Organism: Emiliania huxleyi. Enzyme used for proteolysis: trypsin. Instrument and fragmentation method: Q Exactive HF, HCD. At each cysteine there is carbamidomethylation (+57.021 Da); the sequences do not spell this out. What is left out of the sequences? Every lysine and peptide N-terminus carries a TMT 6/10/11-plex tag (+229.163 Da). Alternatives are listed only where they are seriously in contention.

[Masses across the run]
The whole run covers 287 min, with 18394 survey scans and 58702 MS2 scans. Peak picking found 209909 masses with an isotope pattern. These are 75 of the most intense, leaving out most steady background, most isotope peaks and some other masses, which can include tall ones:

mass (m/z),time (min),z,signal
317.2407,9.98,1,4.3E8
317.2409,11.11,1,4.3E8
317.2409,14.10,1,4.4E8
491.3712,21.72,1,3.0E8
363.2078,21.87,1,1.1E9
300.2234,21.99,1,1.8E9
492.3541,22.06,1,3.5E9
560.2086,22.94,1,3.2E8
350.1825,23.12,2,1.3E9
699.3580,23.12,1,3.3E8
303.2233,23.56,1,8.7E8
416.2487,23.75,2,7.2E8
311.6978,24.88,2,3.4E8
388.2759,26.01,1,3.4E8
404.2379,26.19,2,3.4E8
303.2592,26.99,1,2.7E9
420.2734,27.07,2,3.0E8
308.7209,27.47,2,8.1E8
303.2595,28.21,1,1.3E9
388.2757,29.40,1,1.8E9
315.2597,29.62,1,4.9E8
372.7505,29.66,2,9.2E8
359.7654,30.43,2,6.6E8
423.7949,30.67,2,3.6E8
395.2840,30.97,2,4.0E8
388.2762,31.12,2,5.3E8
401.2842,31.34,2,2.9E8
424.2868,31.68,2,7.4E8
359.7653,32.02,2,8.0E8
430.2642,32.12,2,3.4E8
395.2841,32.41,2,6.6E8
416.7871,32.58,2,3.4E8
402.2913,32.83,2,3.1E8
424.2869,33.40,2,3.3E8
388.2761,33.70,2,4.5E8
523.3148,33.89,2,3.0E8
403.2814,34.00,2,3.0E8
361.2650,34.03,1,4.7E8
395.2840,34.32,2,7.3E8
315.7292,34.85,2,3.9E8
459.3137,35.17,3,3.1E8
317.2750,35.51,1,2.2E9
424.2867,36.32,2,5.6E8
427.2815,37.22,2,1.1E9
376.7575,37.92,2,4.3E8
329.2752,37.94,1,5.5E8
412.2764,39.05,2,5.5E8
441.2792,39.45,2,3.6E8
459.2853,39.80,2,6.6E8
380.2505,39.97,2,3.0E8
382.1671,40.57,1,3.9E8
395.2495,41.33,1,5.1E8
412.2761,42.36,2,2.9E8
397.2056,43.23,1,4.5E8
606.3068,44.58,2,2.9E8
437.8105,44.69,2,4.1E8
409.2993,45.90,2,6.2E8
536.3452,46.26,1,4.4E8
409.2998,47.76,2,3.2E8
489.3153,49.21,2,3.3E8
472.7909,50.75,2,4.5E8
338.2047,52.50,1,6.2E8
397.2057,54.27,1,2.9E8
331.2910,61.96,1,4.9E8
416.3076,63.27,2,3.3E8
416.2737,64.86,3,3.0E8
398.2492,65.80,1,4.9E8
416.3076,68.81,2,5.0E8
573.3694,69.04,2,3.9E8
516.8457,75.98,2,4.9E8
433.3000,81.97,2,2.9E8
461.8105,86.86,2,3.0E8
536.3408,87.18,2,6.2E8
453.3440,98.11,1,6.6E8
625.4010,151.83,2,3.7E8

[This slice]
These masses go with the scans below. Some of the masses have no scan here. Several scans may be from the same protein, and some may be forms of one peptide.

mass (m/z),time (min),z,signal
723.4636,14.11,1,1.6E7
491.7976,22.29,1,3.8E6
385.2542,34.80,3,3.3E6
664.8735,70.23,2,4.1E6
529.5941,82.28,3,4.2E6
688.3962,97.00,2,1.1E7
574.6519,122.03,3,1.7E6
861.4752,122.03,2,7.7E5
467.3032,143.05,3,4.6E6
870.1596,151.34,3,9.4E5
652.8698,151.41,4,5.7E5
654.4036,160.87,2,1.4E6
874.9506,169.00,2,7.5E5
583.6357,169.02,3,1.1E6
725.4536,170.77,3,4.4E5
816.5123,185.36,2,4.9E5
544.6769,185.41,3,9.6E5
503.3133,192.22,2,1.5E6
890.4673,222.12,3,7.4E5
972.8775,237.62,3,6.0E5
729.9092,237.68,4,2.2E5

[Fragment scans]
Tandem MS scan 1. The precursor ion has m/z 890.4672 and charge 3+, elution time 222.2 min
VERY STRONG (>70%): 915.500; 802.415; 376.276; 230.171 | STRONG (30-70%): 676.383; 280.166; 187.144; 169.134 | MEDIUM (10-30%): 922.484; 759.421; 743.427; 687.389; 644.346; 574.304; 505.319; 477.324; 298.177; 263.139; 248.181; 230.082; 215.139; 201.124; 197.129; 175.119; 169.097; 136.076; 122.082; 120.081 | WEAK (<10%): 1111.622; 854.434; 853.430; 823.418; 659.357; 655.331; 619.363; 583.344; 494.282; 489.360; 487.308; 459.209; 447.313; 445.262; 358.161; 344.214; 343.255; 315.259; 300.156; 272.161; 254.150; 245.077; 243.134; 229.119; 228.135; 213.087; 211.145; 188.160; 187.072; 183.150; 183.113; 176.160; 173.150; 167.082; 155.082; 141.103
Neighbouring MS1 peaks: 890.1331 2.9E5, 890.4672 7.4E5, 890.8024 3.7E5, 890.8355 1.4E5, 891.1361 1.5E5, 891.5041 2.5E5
Sequence: NTEIDLPVTLEDLYM(ox)GNEK with an M+1 precursor, confident
Protein: J domain-containing protein (EMIHUDRAFT_467532, R1F7I5)
Peak identities: 230.171: intact tag, 376.276: y1+, 802.415: b5+, 915.500: b6+, 280.166: int PVT-H2O, 676.383: y4+, 574.304: b3+, 136.076: imm(Y), 505.319: y2+, 298.177: int PVT, 759.421: y5-CH4SO+, 922.484: y6-CH4SO+, 687.389: b4+, 655.331: int PVTLED, 619.363: y3+, 487.308: y2-H2O+, 344.214: b1+, 1111.622: b8+, 659.357: y4-NH3+, 459.209: int TEID, 358.161: int EID, 445.262: b2+, 823.418: y5+

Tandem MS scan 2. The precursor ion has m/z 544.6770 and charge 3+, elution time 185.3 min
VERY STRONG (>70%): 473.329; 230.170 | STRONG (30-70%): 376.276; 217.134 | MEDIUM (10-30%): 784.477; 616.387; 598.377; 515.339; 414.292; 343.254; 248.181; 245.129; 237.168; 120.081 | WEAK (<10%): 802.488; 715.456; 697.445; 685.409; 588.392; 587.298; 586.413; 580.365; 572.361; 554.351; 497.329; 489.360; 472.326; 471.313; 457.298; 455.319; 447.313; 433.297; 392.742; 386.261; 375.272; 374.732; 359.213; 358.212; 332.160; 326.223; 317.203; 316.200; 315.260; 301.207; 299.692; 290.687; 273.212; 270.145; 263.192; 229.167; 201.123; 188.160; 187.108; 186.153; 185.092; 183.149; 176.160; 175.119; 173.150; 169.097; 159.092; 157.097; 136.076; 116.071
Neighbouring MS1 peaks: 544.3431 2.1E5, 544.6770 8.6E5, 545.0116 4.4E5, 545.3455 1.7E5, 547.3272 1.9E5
Sequence: LATTVSPFLPK, confident
Protein: Uncharacterized protein (EHUX00137_LOCUS41803, A0A7S3X228)
Peak identities: 473.329: y2+, 230.170: intact tag, 376.276: y1+, 217.134: int PF-CO, 120.081: imm(F), 237.168: y2++, 616.387: b4+, 245.129: int PF, 598.377: b4-H2O+, 414.292: b2+, 343.254: b1+, 515.339: b3+, 784.477: b6-H2O+, 315.260: a1+, 802.488: b6+, 185.092: int SP, 715.456: b5+, 497.329: b3-H2O+, 332.160: int SPF, 586.413: y3+, 169.097: int VS-H2O, 157.097: int SP-CO, 697.445: b5-H2O+, 588.392: a4+, 201.123: int TV, 187.108: int VS, 358.212: int PFL, 455.319: y2-H2O+

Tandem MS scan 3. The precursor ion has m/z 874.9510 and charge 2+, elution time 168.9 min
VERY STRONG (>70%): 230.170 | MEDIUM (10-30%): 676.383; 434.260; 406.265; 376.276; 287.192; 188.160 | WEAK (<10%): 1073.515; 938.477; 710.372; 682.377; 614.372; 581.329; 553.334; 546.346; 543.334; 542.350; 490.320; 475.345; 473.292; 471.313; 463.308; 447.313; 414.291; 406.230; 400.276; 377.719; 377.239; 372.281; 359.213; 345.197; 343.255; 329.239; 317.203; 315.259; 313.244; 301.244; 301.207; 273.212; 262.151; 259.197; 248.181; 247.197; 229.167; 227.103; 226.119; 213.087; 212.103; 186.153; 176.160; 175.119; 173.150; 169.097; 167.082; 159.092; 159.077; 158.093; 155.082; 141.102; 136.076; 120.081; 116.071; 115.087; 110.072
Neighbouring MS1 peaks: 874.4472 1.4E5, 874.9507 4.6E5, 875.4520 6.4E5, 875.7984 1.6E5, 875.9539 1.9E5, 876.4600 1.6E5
Sequence: GFFETFDGENK, confident
Protein: Uncharacterized protein (EMIHUDRAFT_438498, R1D9Z6)
Peak identities: 230.170: intact tag, 376.276: y1+, 287.192: b1+, 434.260: b2+, 676.383: y4+, 406.265: a2+, 120.081: imm(F), 490.320: y2+, 710.372: b4+, 581.329: b3+, 259.197: a1+, 553.334: a3+, 1073.515: b7+, 682.377: a4+, 473.292: y2-NH3+, 938.477: y6+

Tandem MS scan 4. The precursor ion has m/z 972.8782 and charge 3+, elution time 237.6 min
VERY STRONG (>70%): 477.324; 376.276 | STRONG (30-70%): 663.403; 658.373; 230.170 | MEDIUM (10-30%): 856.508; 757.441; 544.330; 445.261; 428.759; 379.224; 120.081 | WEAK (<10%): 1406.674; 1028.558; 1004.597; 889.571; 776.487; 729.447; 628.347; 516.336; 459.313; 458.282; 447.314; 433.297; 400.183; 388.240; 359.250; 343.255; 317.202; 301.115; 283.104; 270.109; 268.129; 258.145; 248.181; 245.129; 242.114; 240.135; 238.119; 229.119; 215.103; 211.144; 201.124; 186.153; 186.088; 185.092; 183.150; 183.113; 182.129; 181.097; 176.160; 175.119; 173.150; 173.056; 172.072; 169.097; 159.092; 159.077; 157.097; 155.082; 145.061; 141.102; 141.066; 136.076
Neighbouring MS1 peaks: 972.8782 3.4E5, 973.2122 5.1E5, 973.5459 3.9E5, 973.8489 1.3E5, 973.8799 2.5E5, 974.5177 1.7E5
Sequence: SAGVNVVDGQVDATTGVLDLLWTK, confident
Protein: CCT-theta (EMIHUDRAFT_109999, R1FNH9)
Peak identities: 376.276: y1+, 477.324: y2+, 230.170: intact tag, 663.403: y3+, 658.373: b5+, 757.441: b6+, 856.508: b7+, 445.261: b3+, 544.330: b4+, 776.487: y4+, 215.103: int VD, 301.115: int DGQ, 317.202: b1+, 186.088: int GQ, 400.183: int VDGQ, 229.119: int LD, 159.092: imm(W), 173.056: int DG, 388.240: b2+, 516.336: a4+, 729.447: a6+, 201.124: int LD-CO, 1004.597: y6+, 159.077: int TG, 145.061: int DG-CO, 359.250: y1-NH3+, 889.571: y5+, 1028.558: b9+, 157.097: int GV, 141.066: int TG-H2O, 258.145: int TGV, 459.313: y2-H2O+, 240.135: int TGV-H2O

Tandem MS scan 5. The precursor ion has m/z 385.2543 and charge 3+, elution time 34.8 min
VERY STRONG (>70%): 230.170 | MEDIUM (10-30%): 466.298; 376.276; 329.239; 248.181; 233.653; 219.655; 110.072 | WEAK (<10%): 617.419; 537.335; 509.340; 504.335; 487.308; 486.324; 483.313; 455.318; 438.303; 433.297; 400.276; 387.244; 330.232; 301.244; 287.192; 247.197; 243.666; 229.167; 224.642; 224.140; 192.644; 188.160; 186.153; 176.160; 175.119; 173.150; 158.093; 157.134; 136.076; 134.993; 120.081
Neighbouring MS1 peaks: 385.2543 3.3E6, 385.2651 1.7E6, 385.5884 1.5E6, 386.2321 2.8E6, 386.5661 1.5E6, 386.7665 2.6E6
Sequence: HVALGAK, probable
Protein: Uncharacterized protein (EMIHUDRAFT_209281, R1C7V4)
Peak identities: 230.170: intact tag, 466.298: b2+, 376.276: y1+, 233.653: b2++, 110.072: imm(H), 504.335: y3+, 487.308: y3-NH3+, 537.335: b3+, 438.303: a2+, 486.324: y3-H2O+, 617.419: y4+, 509.340: a3+

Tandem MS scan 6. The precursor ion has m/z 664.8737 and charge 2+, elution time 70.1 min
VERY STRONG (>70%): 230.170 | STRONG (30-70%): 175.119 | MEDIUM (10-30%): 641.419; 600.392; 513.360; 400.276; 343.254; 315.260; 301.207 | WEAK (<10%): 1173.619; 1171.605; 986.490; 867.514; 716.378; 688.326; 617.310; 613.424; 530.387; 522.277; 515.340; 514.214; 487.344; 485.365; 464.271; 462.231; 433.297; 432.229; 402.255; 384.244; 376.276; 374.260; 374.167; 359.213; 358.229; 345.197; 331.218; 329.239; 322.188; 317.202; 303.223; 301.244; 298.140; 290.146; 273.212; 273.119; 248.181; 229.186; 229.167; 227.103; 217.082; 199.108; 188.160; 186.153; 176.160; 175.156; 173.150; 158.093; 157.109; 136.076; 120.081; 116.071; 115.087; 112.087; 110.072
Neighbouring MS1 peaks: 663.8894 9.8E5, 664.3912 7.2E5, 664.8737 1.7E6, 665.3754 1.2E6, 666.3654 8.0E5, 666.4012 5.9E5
Sequence: LGIQPEATDR, confident
Protein: J domain-containing protein (EMIHUDRAFT_467532, R1F7I5)
Peak identities: 230.170: intact tag, 175.119: y1+, 400.276: b2+, 641.419: b4+, 513.360: b3+, 343.254: b1+, 315.260: a1+, 462.231: y4+, 485.365: a3+, 158.093: y1-NH3+, 986.490: y9+, 298.140: int PEA, 273.119: y2-NH3+, 613.424: a4+, 688.326: y6+, 867.514: b6+, 112.087: imm(R-NH3), 514.214: int PEATD, 157.109: y1-H2O+, 374.167: y3-NH3+, 290.146: y2+

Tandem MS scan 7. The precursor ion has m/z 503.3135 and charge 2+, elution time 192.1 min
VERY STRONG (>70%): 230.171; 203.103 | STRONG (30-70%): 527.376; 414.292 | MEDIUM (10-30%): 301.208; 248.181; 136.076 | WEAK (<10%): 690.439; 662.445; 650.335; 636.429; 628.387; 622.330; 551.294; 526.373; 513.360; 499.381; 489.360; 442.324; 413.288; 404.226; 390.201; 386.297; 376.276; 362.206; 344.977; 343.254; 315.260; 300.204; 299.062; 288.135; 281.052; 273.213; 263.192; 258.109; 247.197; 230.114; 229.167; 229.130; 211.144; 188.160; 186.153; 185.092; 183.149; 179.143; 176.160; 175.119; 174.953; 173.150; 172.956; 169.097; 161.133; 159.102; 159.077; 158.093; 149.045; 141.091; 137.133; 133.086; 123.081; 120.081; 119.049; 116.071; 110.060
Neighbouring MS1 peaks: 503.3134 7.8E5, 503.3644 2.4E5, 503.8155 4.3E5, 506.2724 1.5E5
Sequence: no reliable match

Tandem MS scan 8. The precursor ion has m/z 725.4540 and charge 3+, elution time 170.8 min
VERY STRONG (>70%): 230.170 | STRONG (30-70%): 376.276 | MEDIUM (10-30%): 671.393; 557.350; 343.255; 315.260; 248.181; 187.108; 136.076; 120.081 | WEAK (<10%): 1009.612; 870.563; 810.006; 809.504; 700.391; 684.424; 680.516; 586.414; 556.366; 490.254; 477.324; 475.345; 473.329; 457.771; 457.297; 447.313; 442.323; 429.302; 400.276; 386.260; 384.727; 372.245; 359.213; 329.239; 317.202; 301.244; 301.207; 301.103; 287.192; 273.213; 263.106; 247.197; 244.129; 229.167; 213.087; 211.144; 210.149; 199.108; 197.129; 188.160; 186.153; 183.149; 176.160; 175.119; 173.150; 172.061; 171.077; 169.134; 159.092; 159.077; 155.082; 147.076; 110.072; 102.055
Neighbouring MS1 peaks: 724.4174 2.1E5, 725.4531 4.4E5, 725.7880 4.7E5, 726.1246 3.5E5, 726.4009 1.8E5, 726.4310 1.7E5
Sequence: LVDGGPPLAVRPANLVK, probable
Protein: Uncharacterized protein (EMIHUDRAFT_100845, R1CQ70)
Peak identities: 230.170: intact tag, 376.276: y1+, 343.255: b1+, 557.350: b3+, 671.393: b5+, 315.260: a1+, 442.323: b2+, 810.006: y14++ 13C, 475.345: y2+, 809.504: y14++, 870.563: y6+

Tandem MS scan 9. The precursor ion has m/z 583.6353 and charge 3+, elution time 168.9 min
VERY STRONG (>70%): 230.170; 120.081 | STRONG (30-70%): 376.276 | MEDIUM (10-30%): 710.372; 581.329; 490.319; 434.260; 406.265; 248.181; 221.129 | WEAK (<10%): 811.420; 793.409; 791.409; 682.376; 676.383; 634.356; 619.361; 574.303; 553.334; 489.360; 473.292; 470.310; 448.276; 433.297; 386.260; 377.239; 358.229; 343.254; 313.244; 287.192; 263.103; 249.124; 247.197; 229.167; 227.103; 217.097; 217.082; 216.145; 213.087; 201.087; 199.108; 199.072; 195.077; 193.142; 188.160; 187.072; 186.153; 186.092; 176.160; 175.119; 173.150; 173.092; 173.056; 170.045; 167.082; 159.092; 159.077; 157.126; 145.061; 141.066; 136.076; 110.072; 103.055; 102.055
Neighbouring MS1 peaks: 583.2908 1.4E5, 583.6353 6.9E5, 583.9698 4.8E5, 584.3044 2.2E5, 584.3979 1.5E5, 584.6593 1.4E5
The same neutral mass as scan 3, in a different charge state and at about the same time. Shared peaks include that scan's b1+, b2+, b3+, b4+, y1+, y2+ and y4+.
Sequence: GFFETFDGENK, confident
Protein: Uncharacterized protein (EMIHUDRAFT_438498, R1D9Z6)
Peak identities: 120.081: imm(F), 230.170: intact tag, 376.276: y1+, 490.319: y2+, 434.260: b2+, 581.329: b3+, 710.372: b4+, 221.129: int TF-CO, 406.265: a2+, 102.055: imm(E), 553.334: a3+, 287.192: b1+, 473.292: y2-NH3+, 793.409: b5-H2O+, 676.383: y4+, 263.103: int FD, 187.072: int GE, 682.376: a4+, 159.077: int GE-CO, 811.420: b5+, 619.361: y3+, 173.056: int DG, 249.124: int TF, 145.061: int DG-CO, 791.409: y5+

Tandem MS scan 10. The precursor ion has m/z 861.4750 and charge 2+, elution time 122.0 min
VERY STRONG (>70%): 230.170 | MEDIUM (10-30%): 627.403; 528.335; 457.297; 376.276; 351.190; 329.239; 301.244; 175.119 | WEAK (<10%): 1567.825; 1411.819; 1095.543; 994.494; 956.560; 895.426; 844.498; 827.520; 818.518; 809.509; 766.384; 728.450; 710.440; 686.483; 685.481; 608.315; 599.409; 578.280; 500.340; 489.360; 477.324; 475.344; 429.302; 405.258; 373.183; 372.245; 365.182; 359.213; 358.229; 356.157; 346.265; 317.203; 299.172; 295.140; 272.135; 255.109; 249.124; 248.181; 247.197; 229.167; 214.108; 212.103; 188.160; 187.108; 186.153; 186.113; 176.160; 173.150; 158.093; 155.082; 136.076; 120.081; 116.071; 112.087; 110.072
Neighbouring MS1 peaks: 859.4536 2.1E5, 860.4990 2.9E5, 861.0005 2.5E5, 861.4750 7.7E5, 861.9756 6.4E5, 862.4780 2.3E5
Sequence: VQAVTVEGTAFTNR, confident
Protein: Uncharacterized protein (EMIHUDRAFT_438498, R1D9Z6)
Peak identities: 230.170: intact tag, 457.297: b2+, 329.239: b1+, 301.244: a1+, 528.335: b3+, 175.119: y1+, 627.403: b4+, 120.081: imm(F), 500.340: a3+, 728.450: b5+, 766.384: y7+, 158.093: y1-NH3+, 710.440: b5-H2O+, 1095.543: y10+, 429.302: a2+, 272.135: y2-NH3+, 809.509: b6-H2O+, 956.560: b7+, 608.315: y5+, 895.426: y8+, 994.494: y9+, 599.409: a4+, 112.087: imm(R-NH3), 249.124: int FT, 373.183: y3-NH3+, 827.520: b6+, 299.172: int QAV

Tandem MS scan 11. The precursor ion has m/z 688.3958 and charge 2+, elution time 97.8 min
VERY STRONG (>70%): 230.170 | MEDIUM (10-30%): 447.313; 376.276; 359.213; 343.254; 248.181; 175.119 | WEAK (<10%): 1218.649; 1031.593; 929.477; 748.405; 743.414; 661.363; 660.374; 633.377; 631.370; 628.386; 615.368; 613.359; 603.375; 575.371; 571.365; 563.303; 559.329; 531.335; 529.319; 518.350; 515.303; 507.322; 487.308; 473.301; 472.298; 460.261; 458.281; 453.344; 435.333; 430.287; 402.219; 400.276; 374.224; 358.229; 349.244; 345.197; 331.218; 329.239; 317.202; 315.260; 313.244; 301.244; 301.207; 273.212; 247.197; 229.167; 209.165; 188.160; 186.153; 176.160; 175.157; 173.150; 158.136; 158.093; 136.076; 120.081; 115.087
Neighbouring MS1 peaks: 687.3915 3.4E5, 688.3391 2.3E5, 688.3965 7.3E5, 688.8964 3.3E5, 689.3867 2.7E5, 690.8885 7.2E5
Sequence: DGLLDGEAK, confident
Protein: Glycosyltransferase 2-like domain-containing protein (EMIHUDRAFT_205133, R1F1V8)
Peak identities: 230.170: intact tag, 376.276: y1+, 447.313: y2+, 743.414: b5+, 487.308: a3+, 633.377: y4+, 345.197: b1+, 559.329: y3-NH3+, 515.303: b3+, 402.219: b2+, 430.287: y2-NH3+, 317.202: a1+, 628.386: b4+, 929.477: b7+, 748.405: y5+, 615.368: y4-H2O+, 374.224: a2+, 1031.593: y8+

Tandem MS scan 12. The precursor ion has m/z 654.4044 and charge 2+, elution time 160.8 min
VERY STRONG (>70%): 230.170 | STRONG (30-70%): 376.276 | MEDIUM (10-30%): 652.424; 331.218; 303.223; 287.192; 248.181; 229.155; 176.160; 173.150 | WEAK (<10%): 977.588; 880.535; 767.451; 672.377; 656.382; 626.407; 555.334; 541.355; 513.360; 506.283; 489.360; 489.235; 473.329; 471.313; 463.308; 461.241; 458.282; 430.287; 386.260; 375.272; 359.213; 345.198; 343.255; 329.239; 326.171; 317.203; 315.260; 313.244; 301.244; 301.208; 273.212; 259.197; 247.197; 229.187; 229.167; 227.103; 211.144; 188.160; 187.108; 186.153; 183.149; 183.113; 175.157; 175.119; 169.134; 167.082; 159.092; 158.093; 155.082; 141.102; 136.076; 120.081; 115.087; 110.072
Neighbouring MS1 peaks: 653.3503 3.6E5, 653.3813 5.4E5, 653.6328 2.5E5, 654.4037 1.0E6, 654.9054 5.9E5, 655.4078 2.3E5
Sequence: TPLDYLK, confident
Protein: Uncharacterized protein (EHUX00137_LOCUS41803, A0A7S3X228)
Peak identities: 230.170: intact tag, 376.276: y1+, 303.223: a1+, 331.218: b1+, 652.424: y3+, 977.588: y6+, 656.382: b4+, 489.360: y2+, 326.171: int PLD, 136.076: imm(Y), 767.451: y4+, 489.235: int PLDY, 880.535: y5+, 513.360: a3+, 541.355: b3+

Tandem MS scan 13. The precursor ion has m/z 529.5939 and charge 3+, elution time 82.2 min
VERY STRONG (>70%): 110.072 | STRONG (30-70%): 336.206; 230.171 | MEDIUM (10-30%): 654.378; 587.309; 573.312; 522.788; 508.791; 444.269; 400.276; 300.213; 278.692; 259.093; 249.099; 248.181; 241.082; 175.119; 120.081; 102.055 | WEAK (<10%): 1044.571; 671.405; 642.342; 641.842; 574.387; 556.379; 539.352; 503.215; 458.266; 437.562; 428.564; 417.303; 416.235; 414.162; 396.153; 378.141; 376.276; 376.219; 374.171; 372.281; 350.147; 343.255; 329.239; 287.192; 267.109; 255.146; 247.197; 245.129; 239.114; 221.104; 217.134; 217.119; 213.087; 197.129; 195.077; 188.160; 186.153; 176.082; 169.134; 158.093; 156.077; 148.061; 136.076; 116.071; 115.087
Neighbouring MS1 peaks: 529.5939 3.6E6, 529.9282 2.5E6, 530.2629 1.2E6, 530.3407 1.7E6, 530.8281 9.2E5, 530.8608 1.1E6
Sequence: GLRDPFEEHEE, confident
Protein: Protein PsbN (psbN, Q4G3C3)
Peak identities: 110.072: imm(H), 230.171: intact tag, 336.206: b4++, 522.788: b7++, 587.309: b8++, 259.093: y2-H2O+, 102.055: imm(E), 278.692: b3++, 654.378: b4-NH3+, 249.099: int EH-H2O, 120.081: imm(F), 400.276: b2+, 267.109: int EH, 287.192: b1+, 148.061: y1+, 372.281: a2+, 458.266: b6++, 671.405: b4+, 217.134: int PF-CO, 374.171: int PFE, 245.129: int PF, 213.087: int DP, 376.219: b5-NH3++, 414.162: y3+, 556.379: b3+, 1044.571: b7+, 539.352: b3-NH3+, 396.153: y3-H2O+, 503.215: int PFEE, 239.114: int EH-CO

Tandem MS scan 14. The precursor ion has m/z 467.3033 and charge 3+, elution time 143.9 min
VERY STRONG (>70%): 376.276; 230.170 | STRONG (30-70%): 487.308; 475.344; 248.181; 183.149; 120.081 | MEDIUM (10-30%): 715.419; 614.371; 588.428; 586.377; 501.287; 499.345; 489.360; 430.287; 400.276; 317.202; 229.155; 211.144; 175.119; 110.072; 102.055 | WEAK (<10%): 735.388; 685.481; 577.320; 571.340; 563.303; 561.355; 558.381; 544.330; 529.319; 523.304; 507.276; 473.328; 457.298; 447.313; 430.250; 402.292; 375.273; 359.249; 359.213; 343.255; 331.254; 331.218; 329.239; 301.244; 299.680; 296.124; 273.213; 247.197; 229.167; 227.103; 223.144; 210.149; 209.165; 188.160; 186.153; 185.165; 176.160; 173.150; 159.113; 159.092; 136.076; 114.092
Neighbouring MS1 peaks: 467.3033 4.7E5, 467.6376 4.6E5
Sequence: SLGVEPLVK, confident
Protein: Uncharacterized protein (EMIHUDRAFT_438498, R1D9Z6)
Peak identities: 230.170: intact tag, 376.276: y1+, 487.308: b3+, 475.344: y2+, 586.377: b4+, 715.419: b5+, 588.428: y3+, 102.055: imm(E), 317.202: b1+, 430.287: b2+, 558.381: a4+, 685.481: y4+, 359.249: y1-NH3+, 457.298: y6++, 402.292: a2+

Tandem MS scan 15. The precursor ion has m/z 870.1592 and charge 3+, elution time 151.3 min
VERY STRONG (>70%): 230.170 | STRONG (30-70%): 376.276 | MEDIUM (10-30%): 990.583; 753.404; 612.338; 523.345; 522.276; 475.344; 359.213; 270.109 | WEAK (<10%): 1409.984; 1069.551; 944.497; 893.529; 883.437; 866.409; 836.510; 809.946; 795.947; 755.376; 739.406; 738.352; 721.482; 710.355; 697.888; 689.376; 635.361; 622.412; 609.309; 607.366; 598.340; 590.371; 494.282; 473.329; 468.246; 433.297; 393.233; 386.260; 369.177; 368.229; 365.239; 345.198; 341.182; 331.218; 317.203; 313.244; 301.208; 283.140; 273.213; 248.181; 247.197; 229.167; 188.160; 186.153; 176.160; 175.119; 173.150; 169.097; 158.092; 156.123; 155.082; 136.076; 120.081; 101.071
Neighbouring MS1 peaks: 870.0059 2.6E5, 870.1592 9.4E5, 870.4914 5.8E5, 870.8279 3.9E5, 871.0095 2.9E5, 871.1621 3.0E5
Sequence: YESEQKPGQIPGDVVFK, confident
Protein: J domain-containing protein (EMIHUDRAFT_467532, R1F7I5)
Peak identities: 230.170: intact tag, 376.276: y1+, 990.583: y7+, 523.345: y2+, 522.276: b2+, 753.404: b9++, 612.338: b6++, 270.109: int PGD, 393.233: b1+, 721.482: y4+, 283.140: int PGQ, 622.412: y3+, 365.239: a1+, 494.282: a2+, 136.076: imm(Y), 866.409: b5+, 609.309: b3+, 944.497: b13++, 689.376: b8++, 369.177: int PGDV, 738.352: b4+, 120.081: imm(F), 155.082: int PG, 809.946: b10++, 836.510: y5+, 468.246: int PGDVV, 607.366: y9-H2O++, 893.529: y6+, 710.355: a4+, 101.071: imm(Q)

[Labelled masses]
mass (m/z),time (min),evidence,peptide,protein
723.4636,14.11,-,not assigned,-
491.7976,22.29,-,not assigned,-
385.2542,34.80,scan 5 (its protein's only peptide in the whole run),HVALGAK,Uncharacterized protein (R1C7V4) (rests on one peptide)
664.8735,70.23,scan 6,LGIQPEATDR,J domain-containing protein (R1F7I5)
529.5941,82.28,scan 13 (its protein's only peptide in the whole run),GLRDPFEEHEE,psbN (rests on one peptide)
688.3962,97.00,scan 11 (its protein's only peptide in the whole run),DGLLDGEAK,Glycosyltransferase 2-like domain-containing protein (R1F1V8) (rests on one peptide)
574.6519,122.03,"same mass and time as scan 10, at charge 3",VQAVTVEGTAFTNR,Uncharacterized protein (R1D9Z6)
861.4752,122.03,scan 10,VQAVTVEGTAFTNR,Uncharacterized protein (R1D9Z6)
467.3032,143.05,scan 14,SLGVEPLVK,Uncharacterized protein (R1D9Z6)
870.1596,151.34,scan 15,YESEQKPGQIPGDVVFK,J domain-containing protein (R1F7I5)
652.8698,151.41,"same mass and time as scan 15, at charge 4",YESEQKPGQIPGDVVFK,J domain-containing protein (R1F7I5)
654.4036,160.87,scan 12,TPLDYLK,Uncharacterized protein (A0A7S3X228)
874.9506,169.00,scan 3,GFFETFDGENK,Uncharacterized protein (R1D9Z6)
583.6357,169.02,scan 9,GFFETFDGENK,Uncharacterized protein (R1D9Z6)
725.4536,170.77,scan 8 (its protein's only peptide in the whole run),LVDGGPPLAVRPANLVK,Uncharacterized protein (R1CQ70) (rests on one peptide)
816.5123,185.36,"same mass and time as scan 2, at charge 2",LATTVSPFLPK,Uncharacterized protein (A0A7S3X228)
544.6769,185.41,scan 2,LATTVSPFLPK,Uncharacterized protein (A0A7S3X228)
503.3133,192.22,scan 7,not assigned,-
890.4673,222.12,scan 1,NTEIDLPVTLEDLYM(ox)GNEK with an M+1 precursor,J domain-containing protein (R1F7I5)
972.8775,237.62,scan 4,SAGVNVVDGQVDATTGVLDLLWTK,CCT-theta (R1FNH9)
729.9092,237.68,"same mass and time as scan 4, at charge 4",SAGVNVVDGQVDATTGVLDLLWTK,CCT-theta (R1FNH9)

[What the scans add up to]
- Scans 1, 6 and 15: 3 peptides of J domain-containing protein (EMIHUDRAFT_467532, R1F7I5). These scans cover residues 73-82, 168-186 and 268-284 of its 339 residues.
- Scans 2 and 12: 2 peptides of Uncharacterized protein (EHUX00137_LOCUS41803, A0A7S3X228). These scans cover residues 107-117 and 142-148 of its 481 residues.
- Scans 3, 9, 10 and 14: 3 peptides of Uncharacterized protein (EMIHUDRAFT_438498, R1D9Z6). These scans cover residues 68-78, 257-265 and 278-291 of its 345 residues.